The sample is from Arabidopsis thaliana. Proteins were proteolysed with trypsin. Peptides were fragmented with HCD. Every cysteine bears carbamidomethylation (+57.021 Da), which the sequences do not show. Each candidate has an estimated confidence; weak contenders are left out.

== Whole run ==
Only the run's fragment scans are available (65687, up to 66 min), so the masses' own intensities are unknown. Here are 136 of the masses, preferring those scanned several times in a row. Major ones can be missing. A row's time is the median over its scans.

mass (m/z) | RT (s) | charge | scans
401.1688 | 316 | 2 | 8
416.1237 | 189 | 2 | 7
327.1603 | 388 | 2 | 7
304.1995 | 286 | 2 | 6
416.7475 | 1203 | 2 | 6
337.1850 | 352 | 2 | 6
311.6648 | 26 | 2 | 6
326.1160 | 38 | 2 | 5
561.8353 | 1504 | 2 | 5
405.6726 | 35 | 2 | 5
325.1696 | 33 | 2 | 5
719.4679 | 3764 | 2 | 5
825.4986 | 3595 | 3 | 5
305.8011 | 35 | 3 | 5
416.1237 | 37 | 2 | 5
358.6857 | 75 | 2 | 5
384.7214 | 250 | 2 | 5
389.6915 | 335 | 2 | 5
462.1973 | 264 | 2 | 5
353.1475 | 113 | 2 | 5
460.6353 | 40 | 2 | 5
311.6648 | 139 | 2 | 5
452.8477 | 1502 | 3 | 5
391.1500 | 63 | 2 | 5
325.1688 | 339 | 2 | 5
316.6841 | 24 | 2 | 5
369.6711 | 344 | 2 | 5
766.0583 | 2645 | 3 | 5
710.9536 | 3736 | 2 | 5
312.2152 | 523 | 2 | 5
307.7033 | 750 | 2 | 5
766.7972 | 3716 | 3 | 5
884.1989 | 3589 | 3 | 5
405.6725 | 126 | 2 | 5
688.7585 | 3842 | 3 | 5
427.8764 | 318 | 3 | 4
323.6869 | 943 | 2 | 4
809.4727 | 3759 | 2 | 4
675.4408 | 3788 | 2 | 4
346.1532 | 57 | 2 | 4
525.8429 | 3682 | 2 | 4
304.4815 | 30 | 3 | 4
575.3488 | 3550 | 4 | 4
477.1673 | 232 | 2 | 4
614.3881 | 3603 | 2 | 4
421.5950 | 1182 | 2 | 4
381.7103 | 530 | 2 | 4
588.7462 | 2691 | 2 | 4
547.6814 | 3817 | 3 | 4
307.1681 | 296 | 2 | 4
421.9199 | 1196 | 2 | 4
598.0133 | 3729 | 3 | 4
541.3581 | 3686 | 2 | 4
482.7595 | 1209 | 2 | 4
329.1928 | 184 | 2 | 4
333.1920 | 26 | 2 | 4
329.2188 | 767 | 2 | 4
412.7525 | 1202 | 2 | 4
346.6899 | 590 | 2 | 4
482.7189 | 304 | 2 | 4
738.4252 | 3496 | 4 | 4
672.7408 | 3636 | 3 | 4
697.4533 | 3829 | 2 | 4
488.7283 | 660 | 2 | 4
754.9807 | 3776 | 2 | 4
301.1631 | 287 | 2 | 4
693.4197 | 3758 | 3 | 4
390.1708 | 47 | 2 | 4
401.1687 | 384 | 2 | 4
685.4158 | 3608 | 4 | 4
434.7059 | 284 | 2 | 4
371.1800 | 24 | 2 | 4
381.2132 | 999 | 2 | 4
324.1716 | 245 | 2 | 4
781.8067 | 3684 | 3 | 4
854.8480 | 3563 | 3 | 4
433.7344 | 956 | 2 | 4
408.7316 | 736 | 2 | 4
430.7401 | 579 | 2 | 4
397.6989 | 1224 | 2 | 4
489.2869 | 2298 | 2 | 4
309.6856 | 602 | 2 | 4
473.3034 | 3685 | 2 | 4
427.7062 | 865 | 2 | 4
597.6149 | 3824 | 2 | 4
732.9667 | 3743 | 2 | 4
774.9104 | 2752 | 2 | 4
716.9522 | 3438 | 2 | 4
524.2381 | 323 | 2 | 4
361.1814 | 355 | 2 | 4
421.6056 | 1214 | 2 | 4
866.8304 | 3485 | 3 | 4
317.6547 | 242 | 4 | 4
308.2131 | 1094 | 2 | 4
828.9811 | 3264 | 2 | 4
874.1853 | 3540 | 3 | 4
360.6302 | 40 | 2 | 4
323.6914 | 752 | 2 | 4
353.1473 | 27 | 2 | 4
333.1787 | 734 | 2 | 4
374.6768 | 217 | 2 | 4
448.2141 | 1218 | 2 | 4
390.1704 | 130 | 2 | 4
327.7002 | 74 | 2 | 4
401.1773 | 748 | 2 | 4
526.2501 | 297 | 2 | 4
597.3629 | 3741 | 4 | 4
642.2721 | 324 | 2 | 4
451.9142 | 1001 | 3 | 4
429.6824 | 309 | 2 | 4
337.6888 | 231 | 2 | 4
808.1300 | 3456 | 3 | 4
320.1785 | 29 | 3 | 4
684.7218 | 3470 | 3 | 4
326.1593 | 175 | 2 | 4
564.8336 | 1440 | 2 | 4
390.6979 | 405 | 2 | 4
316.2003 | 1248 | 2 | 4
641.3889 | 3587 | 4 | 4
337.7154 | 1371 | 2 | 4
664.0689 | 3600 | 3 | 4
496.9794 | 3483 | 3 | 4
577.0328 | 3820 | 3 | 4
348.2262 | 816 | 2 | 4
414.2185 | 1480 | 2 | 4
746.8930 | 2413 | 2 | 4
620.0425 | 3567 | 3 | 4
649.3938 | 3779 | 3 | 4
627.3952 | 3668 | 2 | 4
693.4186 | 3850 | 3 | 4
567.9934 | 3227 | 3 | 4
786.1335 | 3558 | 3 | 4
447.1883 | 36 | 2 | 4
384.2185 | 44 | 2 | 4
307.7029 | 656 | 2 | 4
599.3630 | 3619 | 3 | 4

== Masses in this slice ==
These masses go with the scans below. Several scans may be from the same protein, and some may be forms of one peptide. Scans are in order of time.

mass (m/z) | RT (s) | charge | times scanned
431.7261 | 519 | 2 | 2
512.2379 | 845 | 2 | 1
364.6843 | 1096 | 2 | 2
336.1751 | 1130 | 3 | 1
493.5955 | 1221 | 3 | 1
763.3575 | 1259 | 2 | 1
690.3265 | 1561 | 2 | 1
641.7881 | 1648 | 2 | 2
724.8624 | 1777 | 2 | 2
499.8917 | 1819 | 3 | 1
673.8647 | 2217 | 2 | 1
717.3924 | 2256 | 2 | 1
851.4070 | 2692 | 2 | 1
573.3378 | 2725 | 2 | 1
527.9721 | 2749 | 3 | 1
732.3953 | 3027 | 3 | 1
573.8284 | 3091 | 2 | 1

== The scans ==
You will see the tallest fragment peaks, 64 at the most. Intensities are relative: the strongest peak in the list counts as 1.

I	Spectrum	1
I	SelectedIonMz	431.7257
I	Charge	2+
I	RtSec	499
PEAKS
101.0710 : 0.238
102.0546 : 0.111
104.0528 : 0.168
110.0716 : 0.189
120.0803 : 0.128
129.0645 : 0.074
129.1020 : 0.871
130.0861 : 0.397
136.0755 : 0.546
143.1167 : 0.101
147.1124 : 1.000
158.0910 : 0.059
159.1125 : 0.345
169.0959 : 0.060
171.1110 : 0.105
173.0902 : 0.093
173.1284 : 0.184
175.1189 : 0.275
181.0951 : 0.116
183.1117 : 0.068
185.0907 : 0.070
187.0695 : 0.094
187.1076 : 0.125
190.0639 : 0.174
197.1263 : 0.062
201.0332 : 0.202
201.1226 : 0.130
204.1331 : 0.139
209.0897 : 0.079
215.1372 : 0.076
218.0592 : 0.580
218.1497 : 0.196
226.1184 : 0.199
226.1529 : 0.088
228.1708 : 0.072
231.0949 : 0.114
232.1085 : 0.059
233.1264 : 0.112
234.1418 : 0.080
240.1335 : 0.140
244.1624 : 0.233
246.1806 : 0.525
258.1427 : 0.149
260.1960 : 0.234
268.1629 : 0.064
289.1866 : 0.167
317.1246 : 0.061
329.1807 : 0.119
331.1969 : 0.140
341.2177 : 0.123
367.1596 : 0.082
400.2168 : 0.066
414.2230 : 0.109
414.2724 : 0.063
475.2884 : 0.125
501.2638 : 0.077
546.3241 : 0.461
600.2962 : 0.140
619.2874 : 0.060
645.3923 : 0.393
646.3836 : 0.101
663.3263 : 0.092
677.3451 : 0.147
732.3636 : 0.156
Assignment: GCVASVAAK
Reliability: 0.99
Competing matches: none in contention
Assigned peaks: {"y(1)": 147.1124, "y(1)-H2O": 129.1020, "b(2)": 218.0592, "y(6)": 546.3241, "y(1)-NH3": 130.0861, "y(7)": 645.3923, "y(2)": 218.1497, "a(2)": 190.0639, "y(3)": 289.1866, "VAS internal": 258.1427, "VAS-H2O internal": 240.1335, "y(2)-NH3": 201.1226, "y(5)": 475.2884, "ASVA internal": 329.1807, "b(3)": 317.1246}

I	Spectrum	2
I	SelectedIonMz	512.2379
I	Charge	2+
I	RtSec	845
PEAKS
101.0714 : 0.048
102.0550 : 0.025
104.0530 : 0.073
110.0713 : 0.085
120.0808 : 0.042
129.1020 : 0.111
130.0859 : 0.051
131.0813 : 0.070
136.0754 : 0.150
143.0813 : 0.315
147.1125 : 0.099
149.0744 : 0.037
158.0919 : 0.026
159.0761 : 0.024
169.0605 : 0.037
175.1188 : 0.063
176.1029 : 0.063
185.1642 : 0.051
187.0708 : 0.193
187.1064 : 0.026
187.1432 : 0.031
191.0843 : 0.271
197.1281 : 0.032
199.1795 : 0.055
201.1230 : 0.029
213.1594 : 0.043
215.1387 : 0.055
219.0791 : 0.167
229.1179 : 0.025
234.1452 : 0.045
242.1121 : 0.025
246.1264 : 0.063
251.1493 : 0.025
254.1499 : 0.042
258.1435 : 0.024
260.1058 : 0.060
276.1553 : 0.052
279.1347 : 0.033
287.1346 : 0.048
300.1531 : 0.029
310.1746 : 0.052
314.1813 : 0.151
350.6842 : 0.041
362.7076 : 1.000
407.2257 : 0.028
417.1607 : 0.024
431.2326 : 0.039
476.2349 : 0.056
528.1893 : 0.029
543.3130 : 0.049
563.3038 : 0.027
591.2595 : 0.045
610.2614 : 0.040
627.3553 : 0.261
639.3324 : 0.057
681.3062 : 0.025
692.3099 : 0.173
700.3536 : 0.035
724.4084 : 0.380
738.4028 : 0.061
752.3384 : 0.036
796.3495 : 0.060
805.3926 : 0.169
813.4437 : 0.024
Assignment: SMITDAEEK
Reliability: 0.99
Competing matches: none in contention
Assigned peaks: {"a(2)": 191.0843, "y(6)": 692.3099, "y(7)": 805.3926, "b(2)": 219.0791, "y(1)-H2O": 129.1020, "y(1)": 147.1125, "imm M": 104.0530, "y(4)": 476.2349, "y(2)": 276.1553, "y(1)-NH3": 130.0859, "y(5)": 591.2595, "imm E": 102.0550, "TDAE internal": 417.1607, "y(2)-H2O": 258.1435}

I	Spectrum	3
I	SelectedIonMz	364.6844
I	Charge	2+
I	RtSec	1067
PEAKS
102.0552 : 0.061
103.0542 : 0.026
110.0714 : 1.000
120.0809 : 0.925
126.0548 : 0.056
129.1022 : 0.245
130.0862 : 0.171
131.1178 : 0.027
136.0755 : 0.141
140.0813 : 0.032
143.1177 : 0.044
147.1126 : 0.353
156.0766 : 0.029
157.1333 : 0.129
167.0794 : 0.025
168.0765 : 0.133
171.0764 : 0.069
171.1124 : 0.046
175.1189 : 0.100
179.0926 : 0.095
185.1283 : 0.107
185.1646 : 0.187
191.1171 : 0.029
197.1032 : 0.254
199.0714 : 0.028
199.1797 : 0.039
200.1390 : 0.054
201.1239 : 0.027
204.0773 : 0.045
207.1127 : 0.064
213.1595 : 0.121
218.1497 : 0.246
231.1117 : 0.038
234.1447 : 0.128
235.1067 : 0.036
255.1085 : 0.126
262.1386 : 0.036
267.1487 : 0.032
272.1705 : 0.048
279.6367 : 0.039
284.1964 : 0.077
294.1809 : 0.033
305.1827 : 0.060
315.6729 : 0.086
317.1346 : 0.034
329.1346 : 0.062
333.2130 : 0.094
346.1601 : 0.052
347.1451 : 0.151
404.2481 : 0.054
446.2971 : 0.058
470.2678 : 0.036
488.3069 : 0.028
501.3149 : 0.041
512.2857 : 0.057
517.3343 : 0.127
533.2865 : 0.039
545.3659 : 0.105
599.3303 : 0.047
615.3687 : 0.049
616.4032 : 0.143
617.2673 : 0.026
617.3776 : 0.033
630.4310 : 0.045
Assignment: unidentified

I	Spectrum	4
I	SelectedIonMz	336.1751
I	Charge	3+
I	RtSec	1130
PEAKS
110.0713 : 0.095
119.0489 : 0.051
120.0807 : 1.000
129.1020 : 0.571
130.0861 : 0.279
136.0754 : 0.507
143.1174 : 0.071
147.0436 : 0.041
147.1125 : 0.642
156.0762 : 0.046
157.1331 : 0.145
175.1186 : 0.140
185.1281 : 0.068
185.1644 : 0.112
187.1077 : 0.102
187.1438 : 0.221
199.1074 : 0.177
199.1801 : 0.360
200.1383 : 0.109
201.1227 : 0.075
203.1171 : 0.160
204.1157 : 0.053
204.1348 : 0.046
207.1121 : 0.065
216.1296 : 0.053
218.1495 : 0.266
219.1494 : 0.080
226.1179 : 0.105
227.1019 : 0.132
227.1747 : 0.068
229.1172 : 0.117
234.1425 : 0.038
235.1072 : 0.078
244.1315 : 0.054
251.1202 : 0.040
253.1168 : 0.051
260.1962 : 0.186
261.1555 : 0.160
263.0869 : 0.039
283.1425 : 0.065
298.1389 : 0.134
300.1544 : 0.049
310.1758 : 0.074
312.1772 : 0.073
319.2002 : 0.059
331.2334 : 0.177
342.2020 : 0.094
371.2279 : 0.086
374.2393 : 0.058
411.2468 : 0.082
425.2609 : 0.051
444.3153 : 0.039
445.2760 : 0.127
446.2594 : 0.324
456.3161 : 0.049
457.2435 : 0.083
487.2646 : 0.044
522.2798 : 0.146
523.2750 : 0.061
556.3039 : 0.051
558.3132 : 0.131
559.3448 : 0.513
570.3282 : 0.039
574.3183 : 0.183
Assignment: YADVFVHR
Reliability: 0.99
Competing matches: none in contention
Assigned peaks: {"imm F": 120.0807, "imm Y": 136.0754, "y(1)": 175.1186, "y(4)": 558.3132, "imm H": 110.0713, "y(3)": 411.2468, "b(2)": 235.1072, "y(2)": 312.1772, "a(2)": 207.1121}

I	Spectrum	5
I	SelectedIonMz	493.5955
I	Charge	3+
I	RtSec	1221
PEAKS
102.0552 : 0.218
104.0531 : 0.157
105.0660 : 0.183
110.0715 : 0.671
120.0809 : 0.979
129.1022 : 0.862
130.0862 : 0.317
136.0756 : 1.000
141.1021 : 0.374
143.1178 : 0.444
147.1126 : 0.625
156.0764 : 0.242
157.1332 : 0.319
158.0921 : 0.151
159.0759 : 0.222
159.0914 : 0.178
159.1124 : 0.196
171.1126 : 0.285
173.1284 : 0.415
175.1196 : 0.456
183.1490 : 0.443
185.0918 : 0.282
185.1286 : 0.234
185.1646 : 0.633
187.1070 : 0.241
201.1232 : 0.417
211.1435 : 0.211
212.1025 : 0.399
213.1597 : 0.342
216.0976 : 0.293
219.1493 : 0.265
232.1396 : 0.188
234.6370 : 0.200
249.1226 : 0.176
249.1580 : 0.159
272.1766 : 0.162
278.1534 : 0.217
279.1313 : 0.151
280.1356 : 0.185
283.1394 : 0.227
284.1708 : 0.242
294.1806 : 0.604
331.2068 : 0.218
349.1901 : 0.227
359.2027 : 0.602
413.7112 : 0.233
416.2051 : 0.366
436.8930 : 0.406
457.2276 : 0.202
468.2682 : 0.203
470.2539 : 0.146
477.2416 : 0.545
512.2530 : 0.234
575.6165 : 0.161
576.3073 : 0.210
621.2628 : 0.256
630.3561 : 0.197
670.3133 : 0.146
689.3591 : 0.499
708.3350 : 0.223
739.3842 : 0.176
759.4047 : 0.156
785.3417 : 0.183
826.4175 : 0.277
Assignment: VAPNASLSGDVHVGR
Reliability: 0.99
Competing matches: none in contention
Assigned peaks: {"imm H": 110.0715, "y(1)": 175.1196, "a(2)": 143.1178, "y(13)+++": 436.8930, "b(2)": 171.1126, "y(8)": 826.4175, "y(5)++": 284.1708, "y(8)++": 413.7112, "y(3)": 331.2068, "y(4)": 468.2682, "y(4)++": 234.6370, "y(2)": 232.1396, "y(7)": 739.3842, "y(1)-NH3": 158.0921, "y(9)++": 470.2539}

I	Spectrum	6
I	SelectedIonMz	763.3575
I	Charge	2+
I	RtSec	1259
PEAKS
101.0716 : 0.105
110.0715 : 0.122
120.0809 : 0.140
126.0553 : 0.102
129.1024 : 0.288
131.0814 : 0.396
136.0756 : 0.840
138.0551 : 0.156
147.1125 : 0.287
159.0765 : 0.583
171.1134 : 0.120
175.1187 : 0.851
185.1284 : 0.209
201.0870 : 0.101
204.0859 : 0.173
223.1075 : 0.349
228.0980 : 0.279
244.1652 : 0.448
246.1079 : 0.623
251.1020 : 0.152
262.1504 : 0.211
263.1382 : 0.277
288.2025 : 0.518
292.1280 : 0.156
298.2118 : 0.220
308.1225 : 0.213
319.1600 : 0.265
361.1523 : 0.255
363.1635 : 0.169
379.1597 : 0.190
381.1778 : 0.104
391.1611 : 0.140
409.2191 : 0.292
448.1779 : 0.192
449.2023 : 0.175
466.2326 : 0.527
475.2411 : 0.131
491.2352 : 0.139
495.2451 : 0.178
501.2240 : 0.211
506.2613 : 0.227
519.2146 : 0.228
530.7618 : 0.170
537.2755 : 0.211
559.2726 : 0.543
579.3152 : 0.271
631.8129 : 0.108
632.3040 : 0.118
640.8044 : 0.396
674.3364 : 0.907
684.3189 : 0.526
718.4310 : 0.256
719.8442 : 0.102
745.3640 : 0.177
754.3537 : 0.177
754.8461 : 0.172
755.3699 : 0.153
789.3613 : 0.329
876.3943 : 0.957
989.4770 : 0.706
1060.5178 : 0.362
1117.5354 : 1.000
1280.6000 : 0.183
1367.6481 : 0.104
Assignment: SASYGALSDHQFSR
Reliability: 0.99
Competing matches: none in contention
Assigned peaks: {"y(10)": 1117.5354, "y(7)": 876.3943, "y(5)": 674.3364, "y(1)": 175.1187, "imm Y": 136.0756, "y(8)": 989.4770, "b(3)": 246.1079, "b(2)": 159.0765, "y(10)++": 559.2726, "y(12)++": 684.3189, "y(11)++": 640.8044, "a(2)": 131.0814, "y(9)": 1060.5178, "SY-CO internal": 223.1075, "y(6)": 789.3613, "y(3)": 409.2191, "b(3)-H2O": 228.0980, "b(6)-H2O": 519.2146, "SYG internal": 308.1225, "y(4)": 537.2755, "y(2)": 262.1504, "AL internal": 185.1284, "b(5)-H2O": 448.1779, "ASYG internal": 379.1597, "y(11)": 1280.6000, "y(8)++": 495.2451, "prec-H2O++": 754.3537, "prec-NH3++": 754.8461, "y(9)++": 530.7618, "QFS internal": 363.1635, "YGA internal": 292.1280, "SY internal": 251.1020, "imm F": 120.0809, "b(4)-H2O": 391.1611, "imm H": 110.0715, "b(7)-H2O": 632.3040, "imm Q": 101.0716, "y(13)++": 719.8442}

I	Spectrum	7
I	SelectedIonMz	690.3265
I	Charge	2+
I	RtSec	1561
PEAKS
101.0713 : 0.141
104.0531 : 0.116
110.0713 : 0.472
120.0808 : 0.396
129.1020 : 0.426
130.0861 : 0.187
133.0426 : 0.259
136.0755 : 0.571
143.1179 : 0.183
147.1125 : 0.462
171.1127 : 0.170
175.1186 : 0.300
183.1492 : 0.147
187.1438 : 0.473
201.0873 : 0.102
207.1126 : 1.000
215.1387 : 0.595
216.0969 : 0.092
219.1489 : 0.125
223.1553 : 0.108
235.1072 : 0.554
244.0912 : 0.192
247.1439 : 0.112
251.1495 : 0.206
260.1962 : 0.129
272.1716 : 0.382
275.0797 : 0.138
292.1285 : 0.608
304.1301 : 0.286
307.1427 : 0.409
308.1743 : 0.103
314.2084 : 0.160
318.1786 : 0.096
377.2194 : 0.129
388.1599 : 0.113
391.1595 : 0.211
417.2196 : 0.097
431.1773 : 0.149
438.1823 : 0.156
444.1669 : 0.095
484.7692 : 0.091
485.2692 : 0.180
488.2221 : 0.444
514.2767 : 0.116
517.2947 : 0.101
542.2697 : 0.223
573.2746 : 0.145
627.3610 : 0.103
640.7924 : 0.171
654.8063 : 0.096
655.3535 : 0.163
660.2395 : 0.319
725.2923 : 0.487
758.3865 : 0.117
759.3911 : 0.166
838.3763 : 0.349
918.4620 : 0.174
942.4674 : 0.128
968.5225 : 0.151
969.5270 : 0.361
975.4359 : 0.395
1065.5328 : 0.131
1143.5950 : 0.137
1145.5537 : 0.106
Assignment: AYGIHLGTEMCK
Reliability: 0.99
Competing matches: none in contention
Assigned peaks: {"a(2)": 207.1126, "b(3)": 292.1285, "imm Y": 136.0755, "b(2)": 235.1072, "y(6)": 725.2923, "imm H": 110.0713, "y(1)": 147.1125, "y(8)++": 488.2221, "y(1)-H2O": 129.1020, "y(2)": 307.1427, "y(8)": 975.4359, "y(7)": 838.3763, "imm C(cam)": 133.0426, "b(5)": 542.2697, "IH internal": 251.1495, "y(1)-NH3": 130.0861, "GI-CO internal": 143.1179, "GI internal": 171.1127, "b(6)": 655.3535, "y(3)": 438.1823, "y(10)++": 573.2746, "b(9)": 942.4674, "a(5)": 514.2767, "imm M": 104.0531, "IH-CO internal": 223.1553, "a(6)": 627.3610, "y(11)++": 654.8063}

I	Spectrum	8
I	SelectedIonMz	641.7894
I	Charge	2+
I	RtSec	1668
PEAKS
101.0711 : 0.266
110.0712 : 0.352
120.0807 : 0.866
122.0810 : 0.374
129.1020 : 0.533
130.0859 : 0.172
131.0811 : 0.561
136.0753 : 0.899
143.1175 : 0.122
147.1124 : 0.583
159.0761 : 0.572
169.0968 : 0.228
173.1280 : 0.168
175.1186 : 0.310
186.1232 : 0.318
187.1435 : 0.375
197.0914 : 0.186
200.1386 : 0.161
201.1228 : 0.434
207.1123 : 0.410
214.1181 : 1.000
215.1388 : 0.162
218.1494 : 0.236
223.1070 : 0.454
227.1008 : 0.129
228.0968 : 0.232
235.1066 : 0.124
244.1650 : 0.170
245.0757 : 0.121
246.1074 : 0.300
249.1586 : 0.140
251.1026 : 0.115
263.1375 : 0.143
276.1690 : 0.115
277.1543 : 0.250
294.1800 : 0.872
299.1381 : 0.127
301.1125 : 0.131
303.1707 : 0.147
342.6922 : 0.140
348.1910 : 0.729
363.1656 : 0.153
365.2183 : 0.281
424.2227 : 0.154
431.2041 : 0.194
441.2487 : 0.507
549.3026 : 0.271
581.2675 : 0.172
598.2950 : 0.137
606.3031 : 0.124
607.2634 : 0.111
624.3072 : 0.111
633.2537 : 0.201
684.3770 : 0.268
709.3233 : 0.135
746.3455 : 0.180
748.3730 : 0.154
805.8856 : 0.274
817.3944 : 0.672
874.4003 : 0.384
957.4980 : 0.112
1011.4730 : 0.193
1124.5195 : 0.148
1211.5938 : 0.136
Compared with scan 6, the neutral mass is about 243.14 Da lighter. Shared peaks include scan 6's b(2) and b(3). Shifted by that mass: scan 6's y(5) to 431.2041 (y(3) here), y(7) to 633.2537 (y(5) here), y(8) to 746.3455 (y(6) here), y(9) to 817.3944 (y(7) here), y(10) to 874.4003 (y(8) here).
Assignment: SASYGALSDHQF
Reliability: 0.99
Competing matches: none in contention
Assigned peaks: {"imm Y": 136.0753, "imm F": 120.0807, "y(7)": 817.3944, "b(2)": 159.0761, "a(2)": 131.0811, "y(8)": 874.4003, "imm H": 110.0712, "b(3)": 246.1074, "imm Q": 101.0711, "b(3)-H2O": 228.0968, "y(5)": 633.2537, "y(3)": 431.2041, "y(6)": 746.3455, "y(10)": 1124.5195}

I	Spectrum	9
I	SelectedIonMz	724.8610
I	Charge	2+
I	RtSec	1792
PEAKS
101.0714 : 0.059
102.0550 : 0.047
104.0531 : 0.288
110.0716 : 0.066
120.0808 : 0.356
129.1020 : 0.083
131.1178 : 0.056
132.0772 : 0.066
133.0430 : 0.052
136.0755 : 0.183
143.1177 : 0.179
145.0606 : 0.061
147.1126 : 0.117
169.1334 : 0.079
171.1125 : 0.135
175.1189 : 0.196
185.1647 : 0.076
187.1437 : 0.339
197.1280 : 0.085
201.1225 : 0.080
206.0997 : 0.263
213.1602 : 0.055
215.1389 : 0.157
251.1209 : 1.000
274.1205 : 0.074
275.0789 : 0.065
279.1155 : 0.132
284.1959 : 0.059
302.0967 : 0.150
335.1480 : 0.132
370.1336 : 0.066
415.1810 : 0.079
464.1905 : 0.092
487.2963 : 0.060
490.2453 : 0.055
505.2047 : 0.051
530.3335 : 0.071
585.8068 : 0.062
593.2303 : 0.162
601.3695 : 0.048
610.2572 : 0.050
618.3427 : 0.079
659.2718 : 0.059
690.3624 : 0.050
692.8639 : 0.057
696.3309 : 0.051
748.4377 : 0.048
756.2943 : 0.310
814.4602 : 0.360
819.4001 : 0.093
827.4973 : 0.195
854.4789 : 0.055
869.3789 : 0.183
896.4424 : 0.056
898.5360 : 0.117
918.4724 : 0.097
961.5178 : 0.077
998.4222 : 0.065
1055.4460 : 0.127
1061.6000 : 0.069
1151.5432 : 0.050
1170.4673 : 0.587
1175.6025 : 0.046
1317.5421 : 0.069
Assignment: TLGTDM(+15.99)PVMAQIR
Reliability: 0.90
Competing matches: none in contention
Assigned peaks: {"y(7)": 814.4602, "a(2)": 187.1437, "imm M": 104.0531, "y(1)": 175.1189, "b(2)": 215.1389, "b(2)-H2O": 197.1280, "y(5)": 618.3427, "y(4)": 487.2963, "imm Q": 101.0714, "prec-CH4SO++": 692.8639}
Probable second peptide in the scan: ICGTVVESLPM(+15.99)AR (2+), giving b(2) 274.1205, y(4) 490.2453, y(6) 690.3624, y(7) 819.4001, y(8) 918.4724, y(11) 1175.6025

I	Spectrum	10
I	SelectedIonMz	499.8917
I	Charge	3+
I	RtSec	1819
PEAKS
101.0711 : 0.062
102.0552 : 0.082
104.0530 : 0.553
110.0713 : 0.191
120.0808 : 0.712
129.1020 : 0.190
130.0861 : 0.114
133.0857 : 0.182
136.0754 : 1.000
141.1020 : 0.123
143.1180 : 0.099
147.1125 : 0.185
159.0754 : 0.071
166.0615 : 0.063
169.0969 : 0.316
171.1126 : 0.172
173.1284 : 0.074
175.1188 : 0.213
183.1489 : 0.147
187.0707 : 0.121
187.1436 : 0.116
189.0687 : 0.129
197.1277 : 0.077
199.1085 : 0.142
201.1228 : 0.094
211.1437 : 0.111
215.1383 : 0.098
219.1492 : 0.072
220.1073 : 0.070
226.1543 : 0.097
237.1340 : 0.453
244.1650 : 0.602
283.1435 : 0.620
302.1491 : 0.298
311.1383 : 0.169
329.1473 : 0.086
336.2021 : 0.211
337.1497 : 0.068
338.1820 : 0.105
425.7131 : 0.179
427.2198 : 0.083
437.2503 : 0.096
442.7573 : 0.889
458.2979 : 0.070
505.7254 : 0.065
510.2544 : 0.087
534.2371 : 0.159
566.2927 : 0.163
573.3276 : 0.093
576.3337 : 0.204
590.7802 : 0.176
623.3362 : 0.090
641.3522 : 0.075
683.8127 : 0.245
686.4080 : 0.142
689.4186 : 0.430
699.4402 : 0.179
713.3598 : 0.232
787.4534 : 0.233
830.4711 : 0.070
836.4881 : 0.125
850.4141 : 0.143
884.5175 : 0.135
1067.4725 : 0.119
Assignment: MGELGCHFEVYR
Reliability: 0.99
Competing matches: none in contention
Assigned peaks: {"imm Y": 136.0754, "imm F": 120.0808, "imm M": 104.0530, "y(11)++": 683.8127, "y(5)": 713.3598, "y(1)": 175.1188, "imm H": 110.0713, "y(6)++": 425.7131, "y(9)++": 590.7802, "y(4)": 566.2927, "y(8)++": 534.2371, "y(6)": 850.4141, "b(2)": 189.0687, "y(8)": 1067.4725, "y(2)": 338.1820, "y(3)": 437.2503, "imm E": 102.0552, "y(7)++": 505.7254}

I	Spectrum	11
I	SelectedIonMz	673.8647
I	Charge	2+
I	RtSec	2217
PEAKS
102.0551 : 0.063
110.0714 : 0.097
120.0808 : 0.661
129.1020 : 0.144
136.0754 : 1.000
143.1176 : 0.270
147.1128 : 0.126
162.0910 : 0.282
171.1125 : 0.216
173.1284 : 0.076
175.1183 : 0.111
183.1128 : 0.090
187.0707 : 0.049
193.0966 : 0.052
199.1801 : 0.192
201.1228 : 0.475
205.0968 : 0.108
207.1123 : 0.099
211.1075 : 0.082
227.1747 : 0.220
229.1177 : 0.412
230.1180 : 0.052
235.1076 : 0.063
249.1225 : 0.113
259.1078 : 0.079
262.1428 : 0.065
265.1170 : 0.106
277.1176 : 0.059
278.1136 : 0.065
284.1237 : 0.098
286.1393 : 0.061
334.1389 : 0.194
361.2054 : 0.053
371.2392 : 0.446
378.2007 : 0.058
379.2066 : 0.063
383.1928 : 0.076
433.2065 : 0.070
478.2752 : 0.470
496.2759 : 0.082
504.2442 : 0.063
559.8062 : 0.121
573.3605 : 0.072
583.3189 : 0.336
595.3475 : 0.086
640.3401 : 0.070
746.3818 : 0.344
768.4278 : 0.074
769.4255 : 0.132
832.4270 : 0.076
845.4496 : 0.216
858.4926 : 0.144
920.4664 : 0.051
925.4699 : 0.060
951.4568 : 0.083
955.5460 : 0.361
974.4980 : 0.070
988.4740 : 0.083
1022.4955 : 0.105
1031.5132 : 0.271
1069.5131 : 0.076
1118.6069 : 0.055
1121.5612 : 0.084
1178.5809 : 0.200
Assignment: EVYPGEVLVVDK
Reliability: 0.99
Competing matches: none in contention
Assigned peaks: {"imm Y": 136.0754, "a(2)": 201.1228, "y(9)++": 478.2752, "b(2)": 229.1177, "y(9)": 955.5460, "y(1)-H2O": 129.1020, "y(8)": 858.4926, "y(1)": 147.1128, "y(10)++": 559.8062, "PGE internal": 284.1237, "PGEVLV internal": 595.3475, "PGEVL internal": 496.2759, "b(2)-H2O": 211.1075, "PGEV internal": 383.1928, "y(5)": 573.3605, "y(2)": 262.1428, "a(1)": 102.0551, "GEV internal": 286.1393, "y(10)": 1118.6069, "y(3)": 361.2054}

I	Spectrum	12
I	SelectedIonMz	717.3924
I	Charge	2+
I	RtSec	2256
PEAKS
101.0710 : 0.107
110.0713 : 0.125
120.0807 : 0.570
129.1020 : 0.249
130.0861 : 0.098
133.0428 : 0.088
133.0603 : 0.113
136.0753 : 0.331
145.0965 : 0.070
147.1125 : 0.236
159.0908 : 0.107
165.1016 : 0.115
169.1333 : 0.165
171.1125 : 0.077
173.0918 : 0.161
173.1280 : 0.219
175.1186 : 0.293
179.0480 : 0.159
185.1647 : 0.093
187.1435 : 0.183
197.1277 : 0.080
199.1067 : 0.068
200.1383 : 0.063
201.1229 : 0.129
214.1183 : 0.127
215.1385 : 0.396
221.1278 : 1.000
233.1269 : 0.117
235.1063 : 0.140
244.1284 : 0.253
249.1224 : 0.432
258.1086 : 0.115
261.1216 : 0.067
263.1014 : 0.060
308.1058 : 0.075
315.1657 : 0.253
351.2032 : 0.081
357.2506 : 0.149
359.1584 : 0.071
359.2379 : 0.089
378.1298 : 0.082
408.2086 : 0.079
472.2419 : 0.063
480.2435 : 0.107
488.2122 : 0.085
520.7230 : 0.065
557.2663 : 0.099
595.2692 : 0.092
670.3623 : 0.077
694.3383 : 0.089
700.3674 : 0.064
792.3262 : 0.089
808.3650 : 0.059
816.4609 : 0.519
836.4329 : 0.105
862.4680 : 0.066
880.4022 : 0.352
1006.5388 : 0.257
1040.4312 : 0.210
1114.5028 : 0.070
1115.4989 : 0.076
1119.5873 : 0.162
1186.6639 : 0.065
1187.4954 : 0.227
Assignment: TAAAIGLTLDVSSSK
Reliability: 0.90
Competing matches: none in contention
Assigned peaks: {"y(10)": 1006.5388, "b(3)": 244.1284, "b(4)": 315.1657, "y(1)-H2O": 129.1020, "y(1)": 147.1125, "b(2)": 173.0918, "y(8)": 836.4329, "y(1)-NH3": 130.0861, "y(4)": 408.2086, "a(2)": 145.0965}
Probable second peptide in the scan: TFFCGEVDEGFK (2+), giving b(2) 249.1224, y(3) 351.2032, y(4) 480.2435, y(5) 595.2692, y(6) 694.3383, y(8) 880.4022, y(9) 1040.4312, y(10) 1187.4954

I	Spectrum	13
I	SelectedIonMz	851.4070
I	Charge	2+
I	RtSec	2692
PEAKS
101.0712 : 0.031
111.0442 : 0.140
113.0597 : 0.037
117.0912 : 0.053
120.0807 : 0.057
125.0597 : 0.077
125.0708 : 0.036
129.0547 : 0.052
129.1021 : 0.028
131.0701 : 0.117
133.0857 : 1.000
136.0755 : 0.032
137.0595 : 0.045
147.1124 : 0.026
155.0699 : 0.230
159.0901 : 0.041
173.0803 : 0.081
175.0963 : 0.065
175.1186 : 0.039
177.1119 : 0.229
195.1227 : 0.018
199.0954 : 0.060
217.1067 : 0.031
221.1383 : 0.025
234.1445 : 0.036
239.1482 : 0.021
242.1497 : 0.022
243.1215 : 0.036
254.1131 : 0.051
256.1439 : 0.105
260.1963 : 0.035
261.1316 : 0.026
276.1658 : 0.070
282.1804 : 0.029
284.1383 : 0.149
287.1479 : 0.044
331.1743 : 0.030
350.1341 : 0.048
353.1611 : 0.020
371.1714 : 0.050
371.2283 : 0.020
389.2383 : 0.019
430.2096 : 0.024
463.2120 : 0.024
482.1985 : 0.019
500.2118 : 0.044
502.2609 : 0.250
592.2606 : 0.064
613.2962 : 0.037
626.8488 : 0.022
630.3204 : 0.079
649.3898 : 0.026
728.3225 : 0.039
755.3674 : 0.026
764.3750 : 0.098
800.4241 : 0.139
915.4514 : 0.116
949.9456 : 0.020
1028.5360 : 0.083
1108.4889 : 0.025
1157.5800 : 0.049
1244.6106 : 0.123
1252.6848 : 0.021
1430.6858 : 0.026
Assignment: SSPWSELDGLQPETR
Reliability: 0.99
Competing matches: none in contention
Assigned peaks: {"y(4)": 502.2609, "y(7)": 800.4241, "y(11)": 1244.6106, "y(8)": 915.4514, "y(13)++": 764.3750, "y(9)": 1028.5360, "y(5)": 630.3204, "y(2)": 276.1658, "b(3)-H2O": 254.1131, "SPW internal": 371.1714, "y(10)": 1157.5800, "PWSE internal": 500.2118, "imm W": 159.0901, "y(1)": 175.1186, "PWSELD internal": 728.3225, "y(5)-NH3": 613.2962, "imm Q": 101.0712, "y(13)-H2O++": 755.3674, "y(12)": 1430.6858, "SPW-H2O internal": 353.1611}

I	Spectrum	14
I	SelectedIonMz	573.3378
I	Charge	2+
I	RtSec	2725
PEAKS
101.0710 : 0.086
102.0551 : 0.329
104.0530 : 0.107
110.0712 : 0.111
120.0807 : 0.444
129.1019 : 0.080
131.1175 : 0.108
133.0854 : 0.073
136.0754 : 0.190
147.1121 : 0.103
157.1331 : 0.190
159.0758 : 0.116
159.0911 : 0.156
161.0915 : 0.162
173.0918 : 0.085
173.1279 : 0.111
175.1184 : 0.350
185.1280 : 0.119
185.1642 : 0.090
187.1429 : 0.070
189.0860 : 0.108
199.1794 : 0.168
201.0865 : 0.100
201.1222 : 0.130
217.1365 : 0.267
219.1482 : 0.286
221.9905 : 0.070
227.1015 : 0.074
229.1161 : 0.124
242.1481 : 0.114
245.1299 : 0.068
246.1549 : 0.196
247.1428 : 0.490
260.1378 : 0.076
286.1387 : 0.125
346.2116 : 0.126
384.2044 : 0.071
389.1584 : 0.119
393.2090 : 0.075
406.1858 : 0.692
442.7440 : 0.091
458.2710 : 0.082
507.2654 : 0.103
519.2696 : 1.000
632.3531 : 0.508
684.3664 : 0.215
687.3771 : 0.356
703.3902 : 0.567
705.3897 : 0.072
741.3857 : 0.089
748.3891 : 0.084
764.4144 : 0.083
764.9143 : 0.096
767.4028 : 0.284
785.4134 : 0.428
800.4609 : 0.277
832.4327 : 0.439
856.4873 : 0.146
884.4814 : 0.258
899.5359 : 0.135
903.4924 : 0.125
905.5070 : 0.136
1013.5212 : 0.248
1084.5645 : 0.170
Assignment: VFVIGGGDILR
Reliability: 0.90
Competing matches: none in contention
Assigned peaks: {"b(2)": 247.1428, "imm F": 120.0807, "y(7)": 687.3771, "y(1)": 175.1184, "a(2)": 219.1482, "y(8)": 800.4609, "y(9)": 899.5359, "b(3)": 346.2116}
Probable second peptide in the scan: TSLRPETVEALICAR (3+), giving b(2) 189.0860, y(2) 246.1549, y(3) 406.1858, b(4) 458.2710, y(4) 519.2696, y(5) 632.3531, b(6) 684.3664, y(6) 703.3902, b(7) 785.4134, y(7) 832.4327, b(8) 884.4814, b(9) 1013.5212, b(10) 1084.5645

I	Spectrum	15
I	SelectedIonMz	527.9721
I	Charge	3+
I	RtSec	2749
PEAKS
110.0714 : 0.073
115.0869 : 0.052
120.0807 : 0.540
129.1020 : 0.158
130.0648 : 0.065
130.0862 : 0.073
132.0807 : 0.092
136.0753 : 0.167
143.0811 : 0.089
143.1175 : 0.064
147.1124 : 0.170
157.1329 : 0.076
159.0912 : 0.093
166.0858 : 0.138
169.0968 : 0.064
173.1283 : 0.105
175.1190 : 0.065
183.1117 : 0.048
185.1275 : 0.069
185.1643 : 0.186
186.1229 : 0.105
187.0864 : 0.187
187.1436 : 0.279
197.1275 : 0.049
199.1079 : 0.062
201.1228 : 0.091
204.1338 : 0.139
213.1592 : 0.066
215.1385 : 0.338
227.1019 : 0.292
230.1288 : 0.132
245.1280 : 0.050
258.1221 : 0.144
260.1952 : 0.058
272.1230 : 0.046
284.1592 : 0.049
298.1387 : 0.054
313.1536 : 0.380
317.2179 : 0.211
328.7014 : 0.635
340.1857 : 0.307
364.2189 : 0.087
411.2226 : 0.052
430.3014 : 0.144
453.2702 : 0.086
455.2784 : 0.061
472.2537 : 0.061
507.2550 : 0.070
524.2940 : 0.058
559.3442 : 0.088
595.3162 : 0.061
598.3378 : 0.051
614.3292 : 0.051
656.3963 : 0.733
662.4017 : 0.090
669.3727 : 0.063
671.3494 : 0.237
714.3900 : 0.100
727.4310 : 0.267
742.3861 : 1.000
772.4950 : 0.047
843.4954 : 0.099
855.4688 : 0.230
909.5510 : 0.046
Assignment: NRDIVKEALEPLGK
Reliability: 0.90
Competing matches: none in contention
Assigned peaks: {"y(6)": 656.3963, "y(6)++": 328.7014, "LEP internal": 340.1857, "y(7)": 727.4310, "b(7)": 855.4688, "y(3)": 317.2179, "y(1)": 147.1124, "y(1)-H2O": 129.1020, "y(2)": 204.1338, "y(2)-H2O": 186.1229, "y(7)++": 364.2189, "LEPL internal": 453.2702, "y(1)-NH3": 130.0862, "ALEP internal": 411.2226}

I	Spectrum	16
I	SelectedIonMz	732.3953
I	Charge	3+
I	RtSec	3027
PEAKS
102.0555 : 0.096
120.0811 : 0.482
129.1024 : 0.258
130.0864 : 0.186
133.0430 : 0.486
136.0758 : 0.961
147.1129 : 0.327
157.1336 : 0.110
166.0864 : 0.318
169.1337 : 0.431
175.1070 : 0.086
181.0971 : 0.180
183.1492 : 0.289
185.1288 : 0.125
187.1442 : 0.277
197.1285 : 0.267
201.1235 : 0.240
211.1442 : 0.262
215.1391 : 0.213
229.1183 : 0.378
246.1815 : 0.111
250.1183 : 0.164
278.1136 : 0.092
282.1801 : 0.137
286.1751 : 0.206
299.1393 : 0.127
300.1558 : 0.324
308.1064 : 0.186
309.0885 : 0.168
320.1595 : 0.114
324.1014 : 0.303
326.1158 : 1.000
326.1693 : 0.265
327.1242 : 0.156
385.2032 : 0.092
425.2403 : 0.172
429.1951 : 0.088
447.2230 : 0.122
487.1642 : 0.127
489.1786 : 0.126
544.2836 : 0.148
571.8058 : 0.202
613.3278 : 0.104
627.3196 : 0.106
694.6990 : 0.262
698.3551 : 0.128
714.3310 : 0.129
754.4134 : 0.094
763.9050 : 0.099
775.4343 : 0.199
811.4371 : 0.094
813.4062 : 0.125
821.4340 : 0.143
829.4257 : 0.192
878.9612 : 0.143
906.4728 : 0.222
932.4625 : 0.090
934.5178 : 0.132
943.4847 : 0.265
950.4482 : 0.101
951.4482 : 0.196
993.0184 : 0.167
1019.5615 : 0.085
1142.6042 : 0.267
Assignment: IPVEVMAALEPIKDNEEAVK
Reliability: 0.99
Competing matches: none in contention
Assigned peaks: {"y(1)": 147.1129, "EAV internal": 300.1558, "a(2)": 183.1492, "y(10)": 1142.6042, "y(17)++": 943.4847, "PVE internal": 326.1693, "b(2)": 211.1442, "y(19)+++": 694.6990, "y(1)-H2O": 129.1024, "y(10)++": 571.8058, "y(15)++": 829.4257, "y(1)-NH3": 130.0864, "PVEV internal": 425.2403, "y(18)++": 993.0184, "y(16)++": 878.9612, "y(2)": 246.1815, "y(11)-H2O++": 627.3196, "y(14)++": 763.9050, "imm E": 102.0555, "b(8)": 811.4371, "y(8)": 932.4625, "EEAV internal": 429.1951}

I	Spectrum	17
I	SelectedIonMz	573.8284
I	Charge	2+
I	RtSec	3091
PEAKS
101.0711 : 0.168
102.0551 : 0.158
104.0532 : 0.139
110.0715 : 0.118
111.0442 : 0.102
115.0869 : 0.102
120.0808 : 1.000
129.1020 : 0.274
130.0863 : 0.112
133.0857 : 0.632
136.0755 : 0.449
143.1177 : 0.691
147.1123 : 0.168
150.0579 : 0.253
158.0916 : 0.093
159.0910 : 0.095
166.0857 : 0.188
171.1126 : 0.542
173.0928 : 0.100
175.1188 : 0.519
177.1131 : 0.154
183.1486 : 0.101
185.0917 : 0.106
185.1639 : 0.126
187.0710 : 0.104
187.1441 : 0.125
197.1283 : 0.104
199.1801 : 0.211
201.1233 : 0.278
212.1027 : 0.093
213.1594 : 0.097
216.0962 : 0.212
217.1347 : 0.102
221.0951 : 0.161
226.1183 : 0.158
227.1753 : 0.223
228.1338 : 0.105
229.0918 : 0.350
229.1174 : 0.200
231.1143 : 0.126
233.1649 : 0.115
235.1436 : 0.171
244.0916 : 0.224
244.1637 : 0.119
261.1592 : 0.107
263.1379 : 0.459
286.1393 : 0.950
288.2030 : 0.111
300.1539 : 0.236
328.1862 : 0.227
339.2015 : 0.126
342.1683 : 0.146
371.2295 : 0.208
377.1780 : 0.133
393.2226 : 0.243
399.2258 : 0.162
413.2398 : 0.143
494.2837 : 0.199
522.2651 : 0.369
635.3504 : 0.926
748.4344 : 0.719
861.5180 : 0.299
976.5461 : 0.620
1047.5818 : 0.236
Assignment: VADLLLEFAR
Reliability: 0.99
Competing matches: none in contention
Assigned peaks: {"imm F": 120.0808, "b(3)": 286.1393, "y(5)": 635.3504, "y(6)": 748.4344, "a(2)": 143.1177, "y(8)": 976.5461, "b(2)": 171.1126, "y(1)": 175.1188, "y(4)": 522.2651, "y(7)": 861.5180, "DL-CO internal": 201.1233, "y(3)": 393.2226, "ADL internal": 300.1539, "y(9)": 1047.5818, "LL internal": 227.1753, "LL-CO internal": 199.1801, "a(4)": 371.2295, "DL internal": 229.1174, "b(4)": 399.2258, "imm E": 102.0551, "ADLL internal": 413.2398, "AD internal": 187.0710, "y(1)-NH3": 158.0916}

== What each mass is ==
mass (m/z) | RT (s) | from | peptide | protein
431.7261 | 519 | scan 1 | GCVASVAAK | OASB
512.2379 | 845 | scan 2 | SMITDAEEK | OASB
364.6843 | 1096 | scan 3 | unlabelled | -
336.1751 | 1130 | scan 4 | YADVFVHR | RRP44A
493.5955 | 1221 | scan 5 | VAPNASLSGDVHVGR | GAMMACA3
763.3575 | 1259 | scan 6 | SASYGALSDHQFSR | MTHFR2
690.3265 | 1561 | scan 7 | AYGIHLGTEMCK | MTHFR2
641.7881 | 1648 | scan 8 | SASYGALSDHQF | MTHFR2
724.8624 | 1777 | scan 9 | TLGTDM(+15.99)PVMAQIR | ISS1
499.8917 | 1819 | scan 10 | MGELGCHFEVYR | ASB1 (or a close relative)
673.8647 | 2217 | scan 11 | EVYPGEVLVVDK | ASE2 (or a close relative)
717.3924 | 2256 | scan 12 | TAAAIGLTLDVSSSK | RRP44A
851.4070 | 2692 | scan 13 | SSPWSELDGLQPETR | MTHFR2
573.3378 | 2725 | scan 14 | VFVIGGGDILR | THY-1 (or a close relative)
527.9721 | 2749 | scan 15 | NRDIVKEALEPLGK | ISS1
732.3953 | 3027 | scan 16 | IPVEVMAALEPIKDNEEAVK | MTHFR2
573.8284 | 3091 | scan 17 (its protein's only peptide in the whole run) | VADLLLEFAR | M3KE1 (or a close relative) (rests on one peptide)

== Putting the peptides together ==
- Scans 1 and 2: 2 peptides of Cysteine synthase, chloroplastic/chromoplastic (OASB, P47999). These scans cover residues 97-105 and 122-130 of its 392 residues.
- Scans 4 and 12: 2 peptides of Exosome complex exonuclease RRP44 homolog A (RRP44A, Q9SHL7). These scans cover residues 707-721 and 785-792 of its 933 residues.
- Scans 6, 7, 8, 13 and 16: 5 peptides of Methylenetetrahydrofolate reductase (NADH) 2 (MTHFR2, O80585). These scans cover residues 241-272, 359-372 and 408-422 of its 594 residues.
- Scans 9 and 15: 2 peptides of Aromatic aminotransferase ISS1 (ISS1, Q9C969). These scans cover residues 11-23 and 298-311 of its 394 residues.